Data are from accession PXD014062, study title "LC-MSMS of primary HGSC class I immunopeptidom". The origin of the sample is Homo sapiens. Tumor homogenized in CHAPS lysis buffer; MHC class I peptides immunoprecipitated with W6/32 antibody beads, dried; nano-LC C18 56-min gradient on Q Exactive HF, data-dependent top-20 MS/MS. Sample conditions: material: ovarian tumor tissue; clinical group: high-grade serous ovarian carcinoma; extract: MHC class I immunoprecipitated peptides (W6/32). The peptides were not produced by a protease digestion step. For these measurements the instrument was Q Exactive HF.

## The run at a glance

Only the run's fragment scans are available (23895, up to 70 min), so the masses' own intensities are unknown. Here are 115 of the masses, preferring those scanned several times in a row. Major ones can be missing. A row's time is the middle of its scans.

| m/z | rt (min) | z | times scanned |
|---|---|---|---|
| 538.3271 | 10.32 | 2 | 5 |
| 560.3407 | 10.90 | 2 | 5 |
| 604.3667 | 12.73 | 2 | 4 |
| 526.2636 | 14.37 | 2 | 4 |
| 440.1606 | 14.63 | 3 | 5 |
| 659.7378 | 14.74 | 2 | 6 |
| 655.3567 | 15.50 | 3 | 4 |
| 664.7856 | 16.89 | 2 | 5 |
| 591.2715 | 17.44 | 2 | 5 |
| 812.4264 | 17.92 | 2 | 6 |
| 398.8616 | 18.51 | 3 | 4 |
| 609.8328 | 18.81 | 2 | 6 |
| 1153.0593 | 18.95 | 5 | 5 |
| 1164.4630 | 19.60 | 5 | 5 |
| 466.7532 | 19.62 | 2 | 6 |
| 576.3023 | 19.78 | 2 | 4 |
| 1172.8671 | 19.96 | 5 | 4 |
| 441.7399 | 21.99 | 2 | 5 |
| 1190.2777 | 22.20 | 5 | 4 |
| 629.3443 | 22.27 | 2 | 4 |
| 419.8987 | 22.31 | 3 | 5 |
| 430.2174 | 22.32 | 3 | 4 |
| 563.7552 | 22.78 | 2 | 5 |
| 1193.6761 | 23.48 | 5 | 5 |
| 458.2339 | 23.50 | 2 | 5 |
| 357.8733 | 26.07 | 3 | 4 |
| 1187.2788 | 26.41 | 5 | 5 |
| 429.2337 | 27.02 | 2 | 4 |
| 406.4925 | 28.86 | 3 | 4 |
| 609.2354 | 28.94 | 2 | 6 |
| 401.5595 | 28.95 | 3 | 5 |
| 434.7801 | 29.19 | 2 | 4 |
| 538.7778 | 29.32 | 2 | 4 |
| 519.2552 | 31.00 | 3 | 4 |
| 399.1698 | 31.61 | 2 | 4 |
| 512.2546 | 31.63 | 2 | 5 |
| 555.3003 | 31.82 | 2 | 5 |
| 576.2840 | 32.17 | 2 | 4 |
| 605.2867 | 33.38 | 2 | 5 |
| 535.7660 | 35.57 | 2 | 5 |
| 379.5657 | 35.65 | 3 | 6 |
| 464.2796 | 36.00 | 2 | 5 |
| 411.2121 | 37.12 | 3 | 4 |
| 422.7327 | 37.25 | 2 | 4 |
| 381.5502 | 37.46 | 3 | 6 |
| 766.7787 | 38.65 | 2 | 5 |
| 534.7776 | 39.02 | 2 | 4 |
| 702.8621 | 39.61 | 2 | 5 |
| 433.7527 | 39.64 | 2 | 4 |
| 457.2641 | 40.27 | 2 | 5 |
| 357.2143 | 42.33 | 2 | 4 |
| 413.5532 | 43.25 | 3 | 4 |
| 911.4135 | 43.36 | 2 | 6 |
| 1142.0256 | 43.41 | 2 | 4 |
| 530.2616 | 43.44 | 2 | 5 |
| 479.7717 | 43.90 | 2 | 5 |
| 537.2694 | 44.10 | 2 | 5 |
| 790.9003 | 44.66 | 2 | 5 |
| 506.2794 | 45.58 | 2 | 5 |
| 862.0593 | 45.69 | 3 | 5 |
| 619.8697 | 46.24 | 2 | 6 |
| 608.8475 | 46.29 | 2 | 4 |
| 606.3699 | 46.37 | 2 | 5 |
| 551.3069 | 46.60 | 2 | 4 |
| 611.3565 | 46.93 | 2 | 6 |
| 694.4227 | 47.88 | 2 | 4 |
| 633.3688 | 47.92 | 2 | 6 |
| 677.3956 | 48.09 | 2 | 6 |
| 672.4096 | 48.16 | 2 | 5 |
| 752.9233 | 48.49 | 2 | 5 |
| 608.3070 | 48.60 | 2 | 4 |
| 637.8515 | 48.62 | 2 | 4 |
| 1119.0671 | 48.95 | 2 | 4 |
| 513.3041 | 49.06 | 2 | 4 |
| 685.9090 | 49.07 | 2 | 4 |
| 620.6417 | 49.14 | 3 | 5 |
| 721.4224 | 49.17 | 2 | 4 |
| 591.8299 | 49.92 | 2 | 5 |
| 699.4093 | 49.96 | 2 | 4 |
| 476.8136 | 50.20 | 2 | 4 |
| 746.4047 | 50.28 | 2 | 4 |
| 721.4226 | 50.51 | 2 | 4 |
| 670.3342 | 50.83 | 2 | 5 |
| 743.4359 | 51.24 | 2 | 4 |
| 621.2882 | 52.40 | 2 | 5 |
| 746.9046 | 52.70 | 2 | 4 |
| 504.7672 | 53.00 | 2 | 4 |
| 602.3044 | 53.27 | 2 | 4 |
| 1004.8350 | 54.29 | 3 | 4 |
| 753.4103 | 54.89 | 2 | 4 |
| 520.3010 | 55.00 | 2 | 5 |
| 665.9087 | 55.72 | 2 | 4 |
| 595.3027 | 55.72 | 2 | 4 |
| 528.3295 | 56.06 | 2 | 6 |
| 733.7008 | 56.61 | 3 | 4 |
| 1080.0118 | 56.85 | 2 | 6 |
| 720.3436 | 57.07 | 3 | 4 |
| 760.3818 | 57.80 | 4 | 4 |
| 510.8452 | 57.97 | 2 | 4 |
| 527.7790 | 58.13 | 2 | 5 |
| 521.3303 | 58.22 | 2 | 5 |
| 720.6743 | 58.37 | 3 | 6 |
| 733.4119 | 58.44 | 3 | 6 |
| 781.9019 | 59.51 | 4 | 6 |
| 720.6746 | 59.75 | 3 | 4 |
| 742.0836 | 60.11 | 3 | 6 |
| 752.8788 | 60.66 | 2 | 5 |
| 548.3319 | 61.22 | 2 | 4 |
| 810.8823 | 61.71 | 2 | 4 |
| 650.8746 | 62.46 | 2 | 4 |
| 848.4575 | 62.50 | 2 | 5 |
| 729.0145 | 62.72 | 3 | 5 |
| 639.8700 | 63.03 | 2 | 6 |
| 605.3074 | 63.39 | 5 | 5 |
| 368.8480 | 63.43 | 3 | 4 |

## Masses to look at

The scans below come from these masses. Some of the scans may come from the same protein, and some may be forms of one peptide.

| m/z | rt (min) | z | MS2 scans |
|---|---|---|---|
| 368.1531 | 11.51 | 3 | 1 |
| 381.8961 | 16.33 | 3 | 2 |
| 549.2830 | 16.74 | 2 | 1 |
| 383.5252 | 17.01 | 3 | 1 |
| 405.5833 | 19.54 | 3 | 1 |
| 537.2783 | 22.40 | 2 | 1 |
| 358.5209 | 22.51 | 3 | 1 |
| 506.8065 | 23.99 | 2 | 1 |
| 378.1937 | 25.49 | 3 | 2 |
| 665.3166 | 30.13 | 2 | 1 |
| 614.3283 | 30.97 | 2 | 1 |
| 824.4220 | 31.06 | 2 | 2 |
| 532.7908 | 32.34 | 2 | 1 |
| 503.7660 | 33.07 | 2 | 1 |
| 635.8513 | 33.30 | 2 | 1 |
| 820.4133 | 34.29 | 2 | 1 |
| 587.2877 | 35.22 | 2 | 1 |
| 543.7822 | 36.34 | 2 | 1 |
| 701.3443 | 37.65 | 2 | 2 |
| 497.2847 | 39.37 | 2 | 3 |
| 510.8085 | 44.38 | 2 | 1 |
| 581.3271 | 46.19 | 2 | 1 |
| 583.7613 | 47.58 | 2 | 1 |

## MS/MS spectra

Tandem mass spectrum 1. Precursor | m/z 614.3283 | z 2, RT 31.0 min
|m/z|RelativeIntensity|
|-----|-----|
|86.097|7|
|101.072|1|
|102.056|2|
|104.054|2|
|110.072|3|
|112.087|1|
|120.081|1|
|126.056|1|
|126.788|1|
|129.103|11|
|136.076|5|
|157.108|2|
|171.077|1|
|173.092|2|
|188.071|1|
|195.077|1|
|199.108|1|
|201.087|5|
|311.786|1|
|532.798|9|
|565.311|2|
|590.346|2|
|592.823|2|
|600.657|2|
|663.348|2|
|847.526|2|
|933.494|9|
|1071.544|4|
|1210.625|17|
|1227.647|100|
Identified fragments: 86.097 immonium L/I; 102.056 immonium E; 112.087 immonium R-NH3; 136.076 immonium Y; 565.311 y4; 663.348 b5; 933.494 b7; 1071.544 y8; 1227.647 parent
Ranking:
1. RTIYENRIY (90%)

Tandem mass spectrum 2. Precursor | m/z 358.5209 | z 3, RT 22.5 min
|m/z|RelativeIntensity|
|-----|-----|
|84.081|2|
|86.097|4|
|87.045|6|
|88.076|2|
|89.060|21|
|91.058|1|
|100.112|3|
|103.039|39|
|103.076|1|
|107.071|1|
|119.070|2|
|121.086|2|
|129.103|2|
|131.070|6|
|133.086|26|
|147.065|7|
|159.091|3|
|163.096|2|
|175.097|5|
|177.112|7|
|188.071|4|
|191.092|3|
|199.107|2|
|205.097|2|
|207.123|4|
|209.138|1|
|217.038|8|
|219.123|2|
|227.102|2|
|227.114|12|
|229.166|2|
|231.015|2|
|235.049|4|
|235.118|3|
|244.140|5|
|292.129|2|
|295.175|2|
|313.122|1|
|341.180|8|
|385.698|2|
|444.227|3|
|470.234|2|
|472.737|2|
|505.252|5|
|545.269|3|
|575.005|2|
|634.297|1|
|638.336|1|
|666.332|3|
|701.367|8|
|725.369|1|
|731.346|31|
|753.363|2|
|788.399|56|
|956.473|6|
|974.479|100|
Identified fragments: 159.091 immonium W; 205.097 y1; 292.129 y2; 444.227 y7++; 470.234 SRPE internal; 505.252 y4; 634.297 y5; 731.346 y6; 956.473 y8-H2O; 974.479 y8
Ranking:
1. VSRPEGRSW (99%)

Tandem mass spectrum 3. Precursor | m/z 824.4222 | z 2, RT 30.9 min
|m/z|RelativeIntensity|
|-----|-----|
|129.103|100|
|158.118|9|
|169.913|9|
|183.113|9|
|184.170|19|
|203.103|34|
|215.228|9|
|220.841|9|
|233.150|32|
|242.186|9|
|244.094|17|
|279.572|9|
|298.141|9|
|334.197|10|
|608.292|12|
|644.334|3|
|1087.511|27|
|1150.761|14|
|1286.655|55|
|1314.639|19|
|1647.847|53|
Identified fragments: 233.150 y2; 242.186 b2; 334.197 y3; 608.292 b10++; 1087.511 b9; 1286.655 a11; 1314.639 b11
Ranking:
1. KLMDNQNKDQVTTL (90%)

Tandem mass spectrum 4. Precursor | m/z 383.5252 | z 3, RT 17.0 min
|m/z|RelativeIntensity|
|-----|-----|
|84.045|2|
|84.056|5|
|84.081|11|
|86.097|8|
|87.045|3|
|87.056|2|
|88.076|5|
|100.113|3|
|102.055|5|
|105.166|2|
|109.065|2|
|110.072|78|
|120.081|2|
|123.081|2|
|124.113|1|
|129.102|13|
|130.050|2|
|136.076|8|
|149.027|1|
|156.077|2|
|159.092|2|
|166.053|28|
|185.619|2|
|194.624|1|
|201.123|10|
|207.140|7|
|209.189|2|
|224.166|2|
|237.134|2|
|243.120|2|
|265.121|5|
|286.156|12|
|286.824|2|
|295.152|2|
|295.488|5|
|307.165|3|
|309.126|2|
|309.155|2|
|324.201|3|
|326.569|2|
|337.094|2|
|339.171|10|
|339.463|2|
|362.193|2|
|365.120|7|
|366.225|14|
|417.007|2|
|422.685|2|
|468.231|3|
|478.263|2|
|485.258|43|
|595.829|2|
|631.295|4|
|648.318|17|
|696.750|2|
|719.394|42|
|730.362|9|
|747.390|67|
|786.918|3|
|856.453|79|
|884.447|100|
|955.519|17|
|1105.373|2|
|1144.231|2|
Identified fragments: 102.055 y1-CH4SO; 110.072 immonium H; 136.076 immonium Y; 166.053 y1; 185.619 b3++; 201.123 y2-CH4SO; 237.134 VH internal; 265.121 y2; 362.193 parent-CH4SO+++; 468.231 b4-NH3; 485.258 b4; 631.295 b5-NH3; 648.318 b5; 719.394 a6; 730.362 b6-NH3; 747.390 b6; 856.453 a7; 884.447 b7
Ranking:
1. RRGDYVHVM[+15.9949] (99%)

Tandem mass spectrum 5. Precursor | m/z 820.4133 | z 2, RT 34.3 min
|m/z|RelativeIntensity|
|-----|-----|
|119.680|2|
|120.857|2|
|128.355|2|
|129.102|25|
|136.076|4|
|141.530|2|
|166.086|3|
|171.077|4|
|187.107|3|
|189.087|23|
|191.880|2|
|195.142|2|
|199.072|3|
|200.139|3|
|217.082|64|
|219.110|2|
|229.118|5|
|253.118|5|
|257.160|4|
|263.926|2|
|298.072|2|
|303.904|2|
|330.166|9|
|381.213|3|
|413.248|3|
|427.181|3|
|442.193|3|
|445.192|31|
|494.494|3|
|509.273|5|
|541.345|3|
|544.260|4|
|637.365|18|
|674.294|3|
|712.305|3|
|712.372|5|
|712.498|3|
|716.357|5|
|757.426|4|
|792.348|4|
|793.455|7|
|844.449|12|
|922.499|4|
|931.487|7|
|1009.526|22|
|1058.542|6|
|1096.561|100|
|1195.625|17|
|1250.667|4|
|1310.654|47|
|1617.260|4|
Identified fragments: 166.086 y1; 187.107 VS internal; 189.087 a2; 199.072 b2-H2O; 200.139 AK internal; 217.082 b2; 229.118 ID internal; 253.118 y2; 257.160 KGA internal; 330.166 b3; 381.213 y3; 427.181 b4-H2O; 445.192 b4; 509.273 y5; 544.260 b5; 637.365 y6; 712.372 y14++; 793.455 y8; 922.499 y9; 1009.526 y10; 1096.561 y11; 1195.625 y12; 1310.654 y13
Ranking:
1. SEIDVSSEGVKGAKSF (99%)

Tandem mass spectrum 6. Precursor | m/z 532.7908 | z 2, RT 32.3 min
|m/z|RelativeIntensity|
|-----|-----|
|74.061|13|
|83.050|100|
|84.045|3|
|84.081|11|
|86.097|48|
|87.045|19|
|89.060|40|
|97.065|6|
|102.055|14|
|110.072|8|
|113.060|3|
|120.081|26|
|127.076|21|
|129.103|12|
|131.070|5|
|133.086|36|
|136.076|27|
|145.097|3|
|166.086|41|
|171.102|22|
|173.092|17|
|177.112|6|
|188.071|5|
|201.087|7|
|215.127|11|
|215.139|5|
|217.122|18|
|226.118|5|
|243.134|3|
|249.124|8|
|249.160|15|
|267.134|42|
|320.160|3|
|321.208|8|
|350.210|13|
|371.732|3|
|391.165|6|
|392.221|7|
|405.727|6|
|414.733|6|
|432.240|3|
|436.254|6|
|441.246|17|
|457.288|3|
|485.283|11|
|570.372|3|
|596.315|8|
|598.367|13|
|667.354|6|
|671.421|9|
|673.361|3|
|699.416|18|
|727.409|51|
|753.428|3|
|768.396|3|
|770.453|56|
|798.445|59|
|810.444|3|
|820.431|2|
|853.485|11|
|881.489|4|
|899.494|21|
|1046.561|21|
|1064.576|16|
Identified fragments: 74.061 immonium T; 84.045 immonium E-H2O; 84.081 immonium K-NH3; 86.097 immonium L/I; 102.055 immonium E; 120.081 immonium F; 166.086 y1; 249.124 y2-H2O; 267.134 y2; 320.160 y3-H2O; 441.246 b8-H2O++; 457.288 a4; 485.283 b4; 570.372 a5; 598.367 b5; 699.416 a6; 727.409 b6; 770.453 a7; 798.445 b7; 881.489 b8-H2O; 899.494 b8; 1064.576 parent
Ranking:
1. RAKELEATF (99%)

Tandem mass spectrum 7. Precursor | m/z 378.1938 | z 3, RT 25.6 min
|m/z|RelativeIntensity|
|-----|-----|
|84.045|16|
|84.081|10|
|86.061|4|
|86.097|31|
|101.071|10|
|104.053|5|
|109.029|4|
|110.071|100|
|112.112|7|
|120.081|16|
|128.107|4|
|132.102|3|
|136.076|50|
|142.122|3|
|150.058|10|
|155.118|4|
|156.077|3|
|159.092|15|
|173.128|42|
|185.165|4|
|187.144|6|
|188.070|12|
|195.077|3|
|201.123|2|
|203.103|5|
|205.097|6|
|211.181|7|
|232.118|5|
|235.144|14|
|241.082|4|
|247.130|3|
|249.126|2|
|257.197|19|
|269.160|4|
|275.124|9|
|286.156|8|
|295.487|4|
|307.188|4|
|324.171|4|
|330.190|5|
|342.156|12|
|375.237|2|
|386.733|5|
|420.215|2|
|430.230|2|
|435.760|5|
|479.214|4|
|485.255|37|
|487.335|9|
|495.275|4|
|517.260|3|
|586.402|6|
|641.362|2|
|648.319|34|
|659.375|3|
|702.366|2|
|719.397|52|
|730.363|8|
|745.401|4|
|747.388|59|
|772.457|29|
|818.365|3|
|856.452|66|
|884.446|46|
Against scan 4, the neutral mass is about 15.99 Da lighter. The peaks in common include scan 4's b4, b5, b6 and b7. Shifted by that mass: scan 4's y1 to 150.058, y2 to 249.126.
Identified fragments: 104.053 immonium M; 110.071 immonium H; 136.076 immonium Y; 150.058 y1; 249.126 y2; 485.255 b4; 648.319 b5; 719.397 a6; 730.363 b6-NH3; 747.388 b6; 856.452 a7; 884.446 b7
Ranking:
1. RRGDYVHVM (95%)

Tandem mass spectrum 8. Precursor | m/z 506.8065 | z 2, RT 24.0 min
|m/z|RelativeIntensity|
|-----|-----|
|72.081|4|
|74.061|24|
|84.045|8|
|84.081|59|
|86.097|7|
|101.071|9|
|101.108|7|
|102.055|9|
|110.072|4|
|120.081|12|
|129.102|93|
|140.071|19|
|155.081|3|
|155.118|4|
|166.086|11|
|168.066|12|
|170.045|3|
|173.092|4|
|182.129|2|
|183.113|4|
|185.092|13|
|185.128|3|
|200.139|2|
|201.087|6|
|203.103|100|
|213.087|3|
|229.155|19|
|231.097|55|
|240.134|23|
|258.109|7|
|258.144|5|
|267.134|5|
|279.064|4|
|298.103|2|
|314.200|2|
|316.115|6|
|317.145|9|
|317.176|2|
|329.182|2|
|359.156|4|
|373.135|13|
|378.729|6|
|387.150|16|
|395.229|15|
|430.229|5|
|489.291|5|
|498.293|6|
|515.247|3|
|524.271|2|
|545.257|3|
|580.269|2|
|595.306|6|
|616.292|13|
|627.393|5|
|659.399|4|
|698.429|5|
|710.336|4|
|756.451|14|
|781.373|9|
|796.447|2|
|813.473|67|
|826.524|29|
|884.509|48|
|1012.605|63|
Identified fragments: 84.081 immonium K-NH3; 86.097 immonium L/I; 101.108 a1; 182.129 b2-H2O; 183.113 b2-NH3; 200.139 b2; 240.134 b3-NH3; 378.729 y6++; 489.291 y3; 498.293 parent-NH3++; 659.399 y5; 756.451 y6; 796.447 y7-NH3; 813.473 y7; 884.509 y8; 1012.605 parent
Ranking:
1. KAGPGLKRW (99%)
Further peaks fit a co-eluting peptide: TEADAEKTF (2+), giving 166.086 y1; 231.097 b2; 267.134 y2; 395.229 y3; 524.271 y4; 595.306 y5; 710.336 y6; 781.373 y7

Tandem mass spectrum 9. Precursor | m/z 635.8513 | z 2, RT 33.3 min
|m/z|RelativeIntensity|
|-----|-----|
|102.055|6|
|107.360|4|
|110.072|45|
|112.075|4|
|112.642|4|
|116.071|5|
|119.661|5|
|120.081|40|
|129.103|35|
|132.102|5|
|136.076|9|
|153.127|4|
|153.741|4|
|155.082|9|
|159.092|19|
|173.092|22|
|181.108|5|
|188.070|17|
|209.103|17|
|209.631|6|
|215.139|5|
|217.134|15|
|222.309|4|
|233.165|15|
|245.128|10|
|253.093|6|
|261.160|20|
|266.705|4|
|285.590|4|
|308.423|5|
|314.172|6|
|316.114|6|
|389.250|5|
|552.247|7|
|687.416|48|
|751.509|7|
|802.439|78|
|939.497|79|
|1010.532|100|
Identified fragments: 110.072 immonium H; 120.081 immonium F; 132.102 y1; 181.108 AH-CO internal; 209.103 AH internal; 215.139 y2-H2O; 233.165 a2; 253.093 HD internal; 261.160 b2; 389.250 y3; 687.416 y6; 802.439 y7; 939.497 y8; 1010.532 y9
Ranking:
1. FLAHDQAVRTL (99%)

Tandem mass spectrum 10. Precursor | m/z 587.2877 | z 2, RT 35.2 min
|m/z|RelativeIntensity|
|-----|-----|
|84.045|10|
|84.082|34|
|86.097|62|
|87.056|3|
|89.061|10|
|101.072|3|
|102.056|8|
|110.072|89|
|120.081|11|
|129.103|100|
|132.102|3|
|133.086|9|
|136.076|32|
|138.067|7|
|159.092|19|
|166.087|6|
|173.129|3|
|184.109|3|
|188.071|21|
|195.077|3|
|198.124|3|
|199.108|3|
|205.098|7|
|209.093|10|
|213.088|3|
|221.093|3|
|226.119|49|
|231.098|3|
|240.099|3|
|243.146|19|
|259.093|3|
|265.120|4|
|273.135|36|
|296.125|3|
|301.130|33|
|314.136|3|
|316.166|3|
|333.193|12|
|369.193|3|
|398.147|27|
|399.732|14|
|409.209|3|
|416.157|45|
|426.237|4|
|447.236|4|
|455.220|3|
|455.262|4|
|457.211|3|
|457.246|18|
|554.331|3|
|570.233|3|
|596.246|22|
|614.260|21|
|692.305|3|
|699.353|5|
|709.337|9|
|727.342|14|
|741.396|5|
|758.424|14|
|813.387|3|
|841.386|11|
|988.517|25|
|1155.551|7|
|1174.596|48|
Identified fragments: 84.082 immonium K-NH3; 86.097 immonium L/I; 87.056 immonium N; 110.072 immonium H; 136.076 immonium Y; 159.092 immonium W; 199.108 PT internal; 205.098 y1; 213.088 DP internal; 243.146 NK internal; 273.135 a2; 296.125 DPT-H2O internal; 301.130 b2; 314.136 DPT internal; 316.166 y2-NH3; 333.193 y2; 398.147 b3-H2O; 416.157 b3; 426.237 PTIN internal; 447.236 y3; 554.331 PTINK internal; 596.246 b5-H2O; 614.260 b5; 699.353 a6; 709.337 b6-H2O; 727.342 b6; 741.396 y6-NH3; 758.424 y6; 813.387 a7; 841.386 b7
Ranking:
1. HYDPTINKW (99%)

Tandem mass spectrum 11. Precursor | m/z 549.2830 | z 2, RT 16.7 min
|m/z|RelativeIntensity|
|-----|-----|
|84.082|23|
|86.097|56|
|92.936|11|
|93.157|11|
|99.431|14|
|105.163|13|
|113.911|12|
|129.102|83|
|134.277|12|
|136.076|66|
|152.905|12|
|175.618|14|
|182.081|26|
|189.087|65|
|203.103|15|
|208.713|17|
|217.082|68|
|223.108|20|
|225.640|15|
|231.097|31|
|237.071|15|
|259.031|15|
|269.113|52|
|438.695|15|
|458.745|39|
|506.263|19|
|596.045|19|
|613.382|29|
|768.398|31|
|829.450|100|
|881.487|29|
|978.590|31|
Identified fragments: 84.082 immonium K-NH3; 86.097 immonium L/I; 136.076 immonium Y; 182.081 y1; 189.087 a2; 217.082 b2; 269.113 y2; 458.745 b9++; 768.398 y7; 829.450 b8; 881.487 y8
Ranking:
1. SEIGRSAKSY (90%)

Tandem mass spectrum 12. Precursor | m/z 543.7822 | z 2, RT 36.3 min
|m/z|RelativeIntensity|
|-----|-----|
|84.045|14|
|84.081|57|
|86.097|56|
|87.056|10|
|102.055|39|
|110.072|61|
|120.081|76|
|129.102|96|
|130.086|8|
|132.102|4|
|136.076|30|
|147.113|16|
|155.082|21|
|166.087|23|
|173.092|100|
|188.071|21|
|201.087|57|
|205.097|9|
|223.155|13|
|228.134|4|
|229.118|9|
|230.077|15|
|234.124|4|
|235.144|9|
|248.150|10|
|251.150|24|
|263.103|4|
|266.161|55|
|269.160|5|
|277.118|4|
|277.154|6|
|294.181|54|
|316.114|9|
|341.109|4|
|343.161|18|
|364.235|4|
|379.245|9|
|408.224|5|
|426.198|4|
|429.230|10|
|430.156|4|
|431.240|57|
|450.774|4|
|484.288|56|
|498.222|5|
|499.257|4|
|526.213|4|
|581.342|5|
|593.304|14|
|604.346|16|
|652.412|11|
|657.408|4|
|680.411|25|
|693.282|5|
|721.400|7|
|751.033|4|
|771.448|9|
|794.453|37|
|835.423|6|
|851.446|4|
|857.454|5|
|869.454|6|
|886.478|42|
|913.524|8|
Identified fragments: 84.045 immonium E-H2O; 84.081 immonium K-NH3; 86.097 immonium L/I; 87.056 immonium N; 102.055 immonium E; 110.072 immonium H; 120.081 immonium F; 166.087 y1; 173.092 a2; 201.087 b2; 223.155 IH-CO internal; 228.134 NL internal; 230.077 DN internal; 251.150 IH internal; 266.161 HK internal; 277.154 y2-NH3; 294.181 y2; 316.114 b3; 343.161 DNL internal; 364.235 LIH internal; 379.245 IHK internal; 430.156 b4; 431.240 y3; 499.257 y8-H2O++; 526.213 b5-NH3; 657.408 y5; 771.448 y6; 869.454 y7-NH3; 886.478 y7
Ranking:
1. AEDNLIHKF (99%)

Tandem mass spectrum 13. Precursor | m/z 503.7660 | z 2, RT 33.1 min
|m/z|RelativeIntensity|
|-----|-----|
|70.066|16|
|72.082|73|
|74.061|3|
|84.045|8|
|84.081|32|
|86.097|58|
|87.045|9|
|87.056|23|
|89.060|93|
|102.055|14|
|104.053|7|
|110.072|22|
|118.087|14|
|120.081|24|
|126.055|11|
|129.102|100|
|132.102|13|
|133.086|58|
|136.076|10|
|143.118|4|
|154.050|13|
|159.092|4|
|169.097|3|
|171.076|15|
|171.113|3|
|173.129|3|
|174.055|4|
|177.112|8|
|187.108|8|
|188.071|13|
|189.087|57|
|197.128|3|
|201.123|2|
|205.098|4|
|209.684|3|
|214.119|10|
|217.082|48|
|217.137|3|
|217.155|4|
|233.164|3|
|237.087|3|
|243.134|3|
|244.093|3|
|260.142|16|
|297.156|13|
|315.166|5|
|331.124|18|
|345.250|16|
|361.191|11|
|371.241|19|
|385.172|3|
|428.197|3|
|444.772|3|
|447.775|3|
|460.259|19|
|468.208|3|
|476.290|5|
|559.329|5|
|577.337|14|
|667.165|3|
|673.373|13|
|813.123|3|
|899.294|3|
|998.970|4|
Identified fragments: 72.082 immonium V; 74.061 immonium T; 84.045 immonium E-H2O; 84.081 immonium K-NH3; 87.056 immonium N; 102.055 immonium E; 104.053 immonium M; 118.087 y1; 189.087 a2; 217.082 b2; 217.155 y2; 297.156 NVT-H2O internal; 315.166 NVT internal; 331.124 b3; 345.250 y3; 361.191 TMK internal; 460.259 VTMK internal; 476.290 y4; 559.329 y5-H2O; 577.337 y5
Ranking:
1. SENVTMKVV (99%)

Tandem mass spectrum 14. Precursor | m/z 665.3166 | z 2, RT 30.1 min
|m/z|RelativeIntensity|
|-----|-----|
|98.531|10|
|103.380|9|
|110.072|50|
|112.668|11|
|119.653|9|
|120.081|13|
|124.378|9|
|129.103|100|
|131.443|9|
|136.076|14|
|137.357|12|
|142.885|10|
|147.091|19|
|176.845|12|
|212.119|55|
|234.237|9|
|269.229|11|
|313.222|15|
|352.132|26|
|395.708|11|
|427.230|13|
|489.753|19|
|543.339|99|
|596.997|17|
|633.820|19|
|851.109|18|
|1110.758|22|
Identified fragments: 110.072 immonium H; 313.222 b3; 352.132 y2; 489.753 b9++
Ranking:
1. KAIEEGVNHM[+15.9949]W (60%)

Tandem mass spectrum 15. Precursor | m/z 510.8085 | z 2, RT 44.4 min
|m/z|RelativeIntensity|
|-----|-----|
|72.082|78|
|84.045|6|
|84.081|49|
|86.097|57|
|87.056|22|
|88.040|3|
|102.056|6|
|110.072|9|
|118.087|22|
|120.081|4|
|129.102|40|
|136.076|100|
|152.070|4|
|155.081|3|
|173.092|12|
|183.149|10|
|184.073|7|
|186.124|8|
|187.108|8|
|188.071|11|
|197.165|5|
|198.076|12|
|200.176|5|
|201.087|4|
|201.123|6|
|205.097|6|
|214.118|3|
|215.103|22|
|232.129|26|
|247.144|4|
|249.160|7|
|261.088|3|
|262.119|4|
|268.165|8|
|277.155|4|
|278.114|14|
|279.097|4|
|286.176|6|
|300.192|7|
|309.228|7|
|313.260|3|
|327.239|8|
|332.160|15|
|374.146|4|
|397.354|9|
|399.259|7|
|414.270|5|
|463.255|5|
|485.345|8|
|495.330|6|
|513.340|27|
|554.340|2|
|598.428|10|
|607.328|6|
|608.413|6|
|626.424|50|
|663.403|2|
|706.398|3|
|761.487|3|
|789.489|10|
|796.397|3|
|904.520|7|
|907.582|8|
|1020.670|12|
Identified fragments: 72.082 immonium V; 84.081 immonium K-NH3; 86.097 immonium L/I; 87.056 immonium N; 118.087 y1; 136.076 immonium Y; 187.108 VS internal; 200.176 a2; 214.118 y2-H2O; 215.103 y2-NH3; 232.129 y2; 249.160 LY-CO internal; 268.165 VVS-H2O internal; 277.155 LY internal; 278.114 YN internal; 286.176 VVS internal; 300.192 SVL internal; 309.228 b3-H2O; 327.239 b3; 399.259 VSVL internal; 414.270 b4; 463.255 SVLY internal; 485.345 a5; 495.330 b5-H2O; 513.340 b5; 598.428 a6; 608.413 b6-H2O; 626.424 b6; 761.487 a7; 789.489 b7
Ranking:
1. KVVSVLYNV (99%)

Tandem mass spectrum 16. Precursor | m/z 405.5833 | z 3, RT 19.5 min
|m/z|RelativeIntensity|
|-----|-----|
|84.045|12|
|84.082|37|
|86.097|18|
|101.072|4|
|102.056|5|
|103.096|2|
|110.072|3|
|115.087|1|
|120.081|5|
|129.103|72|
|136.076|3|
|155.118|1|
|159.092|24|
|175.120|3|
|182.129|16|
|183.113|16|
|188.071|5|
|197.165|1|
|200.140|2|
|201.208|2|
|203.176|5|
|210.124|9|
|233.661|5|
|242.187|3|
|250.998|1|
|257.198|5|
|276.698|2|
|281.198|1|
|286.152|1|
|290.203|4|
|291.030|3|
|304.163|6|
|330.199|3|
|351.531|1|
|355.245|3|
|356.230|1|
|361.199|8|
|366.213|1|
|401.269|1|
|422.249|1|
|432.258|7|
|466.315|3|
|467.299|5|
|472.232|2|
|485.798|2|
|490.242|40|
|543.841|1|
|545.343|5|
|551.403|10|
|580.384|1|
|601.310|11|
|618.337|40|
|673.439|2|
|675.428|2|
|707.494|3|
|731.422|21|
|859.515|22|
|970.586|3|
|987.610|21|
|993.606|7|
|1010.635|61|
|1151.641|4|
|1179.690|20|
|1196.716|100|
Identified fragments: 84.045 immonium E-H2O; 84.082 immonium K-NH3; 86.097 immonium L/I; 101.072 a1; 102.056 immonium E; 159.092 immonium W; 200.140 a2; 210.124 b2-H2O; 233.661 b4-H2O++; 242.187 KL internal; 257.198 KK internal; 286.152 ER internal; 290.203 b5-H2O++; 356.230 b3; 361.199 y2; 366.213 y5++; 466.315 b4-H2O; 467.299 b4-NH3; 472.232 y3-H2O; 485.798 y7-NH3++; 490.242 y3; 543.841 y8++; 580.384 b5-NH3; 601.310 y4-NH3; 618.337 y4; 707.494 b6-H2O; 731.422 y5; 859.515 y6; 970.586 y7-NH3; 987.610 y7
Ranking:
1. QVKKLKERW (99%)

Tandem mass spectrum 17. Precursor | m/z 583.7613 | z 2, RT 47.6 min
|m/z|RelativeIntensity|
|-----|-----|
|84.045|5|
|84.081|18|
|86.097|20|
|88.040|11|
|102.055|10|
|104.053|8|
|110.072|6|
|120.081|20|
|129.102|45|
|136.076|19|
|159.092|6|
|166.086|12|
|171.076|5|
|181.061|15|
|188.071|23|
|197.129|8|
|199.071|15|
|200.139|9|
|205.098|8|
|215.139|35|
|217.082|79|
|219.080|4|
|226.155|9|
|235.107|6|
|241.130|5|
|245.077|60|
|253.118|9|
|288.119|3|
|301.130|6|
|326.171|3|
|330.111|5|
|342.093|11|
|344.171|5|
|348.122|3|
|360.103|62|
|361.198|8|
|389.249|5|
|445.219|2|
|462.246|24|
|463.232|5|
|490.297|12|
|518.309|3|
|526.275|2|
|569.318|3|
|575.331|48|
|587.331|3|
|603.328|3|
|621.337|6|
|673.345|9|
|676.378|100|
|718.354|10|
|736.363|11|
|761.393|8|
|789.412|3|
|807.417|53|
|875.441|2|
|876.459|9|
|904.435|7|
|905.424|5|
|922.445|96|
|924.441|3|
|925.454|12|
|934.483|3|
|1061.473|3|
Identified fragments: 84.045 immonium E-H2O; 86.097 immonium L/I; 88.040 a1; 102.055 immonium E; 104.053 immonium M; 159.092 immonium W; 197.129 TL-H2O internal; 205.098 y1; 215.139 TL internal; 217.082 a2; 245.077 b2; 330.111 DMT-H2O internal; 342.093 b3-H2O; 344.171 y2-NH3; 348.122 DMT internal; 360.103 b3; 361.198 y2; 445.219 y3-NH3; 462.246 y3; 575.331 y4; 676.378 y5; 789.412 y6-H2O; 807.417 y6; 904.435 y7-H2O; 905.424 y7-NH3; 922.445 y7
Ranking:
1. DEDMTLTRW (99%)

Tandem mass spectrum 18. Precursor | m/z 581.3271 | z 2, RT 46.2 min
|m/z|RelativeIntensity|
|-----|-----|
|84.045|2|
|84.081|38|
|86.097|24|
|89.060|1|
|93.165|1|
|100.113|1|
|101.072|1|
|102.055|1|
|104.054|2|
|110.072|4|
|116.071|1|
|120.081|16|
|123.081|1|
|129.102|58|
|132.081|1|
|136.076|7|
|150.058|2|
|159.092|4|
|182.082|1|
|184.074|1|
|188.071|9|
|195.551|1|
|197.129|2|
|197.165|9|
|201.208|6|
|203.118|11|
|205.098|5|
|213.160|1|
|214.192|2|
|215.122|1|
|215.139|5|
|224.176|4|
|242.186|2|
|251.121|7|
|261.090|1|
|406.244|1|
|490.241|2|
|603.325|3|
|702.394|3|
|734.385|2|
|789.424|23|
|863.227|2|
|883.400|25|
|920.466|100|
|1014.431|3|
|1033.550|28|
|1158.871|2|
Identified fragments: 84.045 immonium E-H2O; 84.081 immonium K-NH3; 86.097 immonium L/I; 102.055 immonium E; 104.054 immonium M; 159.092 immonium W; 205.098 y1; 213.160 VI internal; 214.192 a2; 224.176 b2-H2O; 242.186 b2; 406.244 b7-NH3++; 490.241 y3; 603.325 y4; 702.394 y5; 789.424 y6; 920.466 y7; 1033.550 y8
Ranking:
1. KIMSVIREW (99%)

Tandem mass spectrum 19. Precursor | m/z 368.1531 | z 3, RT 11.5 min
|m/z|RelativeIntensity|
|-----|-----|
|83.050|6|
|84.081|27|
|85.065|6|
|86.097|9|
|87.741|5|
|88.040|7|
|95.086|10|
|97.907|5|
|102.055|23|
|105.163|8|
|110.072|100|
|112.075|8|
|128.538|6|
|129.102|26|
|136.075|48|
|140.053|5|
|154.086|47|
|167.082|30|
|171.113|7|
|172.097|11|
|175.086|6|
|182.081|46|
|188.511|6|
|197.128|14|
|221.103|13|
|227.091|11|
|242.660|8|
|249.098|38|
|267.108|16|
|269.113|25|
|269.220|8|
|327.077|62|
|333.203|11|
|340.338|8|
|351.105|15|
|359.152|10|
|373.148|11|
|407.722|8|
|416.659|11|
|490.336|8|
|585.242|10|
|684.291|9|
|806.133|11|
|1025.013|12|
Identified fragments: -
Ranking: unidentified

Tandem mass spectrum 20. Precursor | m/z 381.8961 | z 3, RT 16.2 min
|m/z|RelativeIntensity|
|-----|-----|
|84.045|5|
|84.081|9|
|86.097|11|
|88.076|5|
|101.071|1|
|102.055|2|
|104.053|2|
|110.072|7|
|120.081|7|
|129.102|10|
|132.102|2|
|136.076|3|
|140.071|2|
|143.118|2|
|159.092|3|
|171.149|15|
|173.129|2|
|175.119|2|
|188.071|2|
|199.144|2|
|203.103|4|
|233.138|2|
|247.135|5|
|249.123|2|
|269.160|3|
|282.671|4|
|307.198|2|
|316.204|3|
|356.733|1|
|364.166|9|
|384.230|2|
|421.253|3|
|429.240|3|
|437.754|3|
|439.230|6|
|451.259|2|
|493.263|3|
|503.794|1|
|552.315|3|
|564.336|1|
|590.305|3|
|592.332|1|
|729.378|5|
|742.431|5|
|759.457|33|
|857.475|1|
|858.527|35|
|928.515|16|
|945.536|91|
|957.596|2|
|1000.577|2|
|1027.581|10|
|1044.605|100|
Identified fragments: 84.045 immonium Q-NH3; 84.081 immonium K-NH3; 101.071 immonium Q; 159.092 immonium W; 171.149 a2; 199.144 b2; 429.240 y6-NH3++; 437.754 y6++; 590.305 y4; 729.378 y5-NH3; 857.475 y6-NH3; 928.515 y7-NH3; 945.536 y7; 1027.581 y8-NH3; 1044.605 y8
Ranking:
1. VVAKRTRQW (95%)

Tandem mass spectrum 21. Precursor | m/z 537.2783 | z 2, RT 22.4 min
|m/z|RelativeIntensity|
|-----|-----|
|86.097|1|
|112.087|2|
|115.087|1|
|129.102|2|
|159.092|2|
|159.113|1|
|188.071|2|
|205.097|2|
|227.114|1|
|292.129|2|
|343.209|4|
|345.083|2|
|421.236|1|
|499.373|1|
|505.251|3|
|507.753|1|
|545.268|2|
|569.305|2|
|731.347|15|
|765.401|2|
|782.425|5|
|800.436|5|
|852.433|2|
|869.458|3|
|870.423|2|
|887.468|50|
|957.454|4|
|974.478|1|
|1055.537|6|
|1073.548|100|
Same neutral mass as scan 2, in a different charge state and at about the same time. Shared peaks include that scan's y1, y2, y4, y6 and y8.
Identified fragments: 112.087 immonium R-NH3; 159.092 immonium W; 159.113 a2; 205.097 y1; 292.129 y2; 343.209 b3; 505.251 y4; 569.305 b5; 731.347 y6; 765.401 b7-NH3; 782.425 b7; 852.433 b8-NH3; 869.458 b8; 870.423 y7-NH3; 957.454 y8-NH3; 974.478 y8; 1073.548 parent
Ranking:
1. VSRPEGRSW (99%)

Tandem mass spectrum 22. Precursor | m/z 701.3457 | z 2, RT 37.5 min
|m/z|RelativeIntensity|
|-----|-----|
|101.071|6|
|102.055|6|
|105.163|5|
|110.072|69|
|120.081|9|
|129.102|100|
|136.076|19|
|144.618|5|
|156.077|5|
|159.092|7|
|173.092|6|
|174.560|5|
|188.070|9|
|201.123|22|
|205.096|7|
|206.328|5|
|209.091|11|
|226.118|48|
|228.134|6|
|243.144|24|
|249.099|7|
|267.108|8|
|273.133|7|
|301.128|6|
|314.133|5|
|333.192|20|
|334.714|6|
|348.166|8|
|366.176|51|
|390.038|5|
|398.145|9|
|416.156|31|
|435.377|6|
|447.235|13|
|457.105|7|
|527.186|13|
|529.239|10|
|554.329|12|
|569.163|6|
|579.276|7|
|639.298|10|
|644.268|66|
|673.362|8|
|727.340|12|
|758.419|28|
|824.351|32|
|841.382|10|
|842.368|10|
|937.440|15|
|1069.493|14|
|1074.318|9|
Against scan 10, the neutral mass is about 228.12 Da heavier. The peaks in common include that scan's y1, y2, y3 and y6. Moved by the same mass: scan 10's b2 to 529.239 (b4 here), b3 to 644.268 (b5 here), b5 to 842.368 (b7 here), b7 to 1069.493 (b9 here).
Identified fragments: 102.055 immonium E; 110.072 immonium H; 136.076 immonium Y; 159.092 immonium W; 201.123 a2; 205.096 y1; 228.134 IN internal; 243.144 NK internal; 249.099 EH-H2O internal; 267.108 EH internal; 273.133 HY-CO internal; 301.128 HY internal; 314.133 DPT internal; 333.192 y2; 348.166 b3-H2O; 366.176 b3; 416.156 HYD internal; 447.235 y3; 529.239 b4; 554.329 PTINK internal; 644.268 b5; 758.419 y6; 824.351 b7-H2O; 842.368 b7; 937.440 b8-H2O; 1069.493 b9
Ranking:
1. VEHYDPTINKW (99%)

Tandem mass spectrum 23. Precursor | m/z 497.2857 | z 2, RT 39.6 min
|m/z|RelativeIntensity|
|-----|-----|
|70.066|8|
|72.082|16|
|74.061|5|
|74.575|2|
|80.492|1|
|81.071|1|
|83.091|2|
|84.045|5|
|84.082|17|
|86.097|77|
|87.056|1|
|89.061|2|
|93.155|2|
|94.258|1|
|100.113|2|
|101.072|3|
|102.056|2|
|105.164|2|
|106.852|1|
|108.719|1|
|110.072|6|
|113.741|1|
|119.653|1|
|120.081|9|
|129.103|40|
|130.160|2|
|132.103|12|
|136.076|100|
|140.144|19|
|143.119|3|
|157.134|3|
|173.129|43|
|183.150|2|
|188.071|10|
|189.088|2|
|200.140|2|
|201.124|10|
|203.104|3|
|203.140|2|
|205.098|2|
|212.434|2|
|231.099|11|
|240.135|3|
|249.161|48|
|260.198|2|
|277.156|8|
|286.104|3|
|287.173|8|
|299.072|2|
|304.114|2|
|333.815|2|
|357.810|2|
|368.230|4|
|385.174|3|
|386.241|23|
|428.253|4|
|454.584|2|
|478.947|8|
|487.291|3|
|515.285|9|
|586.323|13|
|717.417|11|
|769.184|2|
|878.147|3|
Identified fragments: -
Ranking: unknown

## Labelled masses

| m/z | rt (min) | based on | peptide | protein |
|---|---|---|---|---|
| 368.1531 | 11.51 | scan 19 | no label | - |
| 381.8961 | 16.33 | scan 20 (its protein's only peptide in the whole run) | VVAKRTRQW | FYTTD1 (rests on one peptide) |
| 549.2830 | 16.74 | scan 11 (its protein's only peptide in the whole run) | SEIGRSAKSY | TAF8 (rests on one peptide) |
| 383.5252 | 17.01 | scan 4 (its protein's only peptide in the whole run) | RRGDYVHVM[+15.9949] | FUT2 (rests on one peptide) |
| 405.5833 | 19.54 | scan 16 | QVKKLKERW | ATP2A2 |
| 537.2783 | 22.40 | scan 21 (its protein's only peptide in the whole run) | VSRPEGRSW | PDLIM4 (rests on one peptide) |
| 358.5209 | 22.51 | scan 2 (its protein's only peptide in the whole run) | VSRPEGRSW | PDLIM4 (rests on one peptide) |
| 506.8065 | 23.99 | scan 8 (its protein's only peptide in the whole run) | KAGPGLKRW | MBOAT7 (rests on one peptide) |
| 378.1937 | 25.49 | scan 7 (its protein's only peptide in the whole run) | RRGDYVHVM | FUT2 (rests on one peptide) |
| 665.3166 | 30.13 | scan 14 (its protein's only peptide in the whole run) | KAIEEGVNHM[+15.9949]W (uncertain) | GNPDA1 (or a close relative), if the peptide is right (rests on one peptide) |
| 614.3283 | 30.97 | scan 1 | RTIYENRIY | UBE2V1 |
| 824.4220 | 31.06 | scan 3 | KLMDNQNKDQVTTL | CDH1 |
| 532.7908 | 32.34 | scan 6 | RAKELEATF | NLRP2 (or a close relative) |
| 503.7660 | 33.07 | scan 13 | SENVTMKVV | VTCN1 |
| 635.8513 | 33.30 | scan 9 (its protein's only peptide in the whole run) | FLAHDQAVRTL | GTF3C2 (rests on one peptide) |
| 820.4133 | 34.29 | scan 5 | SEIDVSSEGVKGAKSF | EFHD2 |
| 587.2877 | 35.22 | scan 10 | HYDPTINKW | ENC1 |
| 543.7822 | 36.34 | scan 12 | AEDNLIHKF | NLRP2 |
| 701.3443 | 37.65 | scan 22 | VEHYDPTINKW | ENC1 |
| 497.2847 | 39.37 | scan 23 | no label | - |
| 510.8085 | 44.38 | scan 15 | KVVSVLYNV | VTCN1 |
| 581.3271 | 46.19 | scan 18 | KIMSVIREW | ATP2A2 |
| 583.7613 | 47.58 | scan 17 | DEDMTLTRW | UBE2V1 (or a close relative) |

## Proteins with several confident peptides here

- Scans 1 and 17: 2 peptides of Ubiquitin-conjugating enzyme E2 variant 1 (UBE2V1, Q13404). These scans cover residues 40-48 and 57-65 of its 147 residues. 1 of the peptides could also come from a close relative.
- Scans 6 and 12: 2 peptides of NACHT, LRR and PYD domains-containing protein 2 (NLRP2, Q9NX02). These scans cover residues 231-239 and 565-573 of its 1062 residues. 1 of the peptides could also come from a close relative.
- Scans 10 and 22: 2 peptides of Ectoderm-neural cortex protein 1 (ENC1, O14682). These scans cover residues 414-424 of its 589 residues.
- Scans 13 and 15: 2 peptides of V-set domain-containing T-cell activation inhibitor 1 (VTCN1, Q7Z7D3). These scans cover residues 203-217 of its 282 residues.
- Scans 16 and 18: 2 peptides of Sarcoplasmic/endoplasmic reticulum calcium ATPase 2 (ATP2A2, P16615). These scans cover residues 28-36 and 543-551 of its 1042 residues.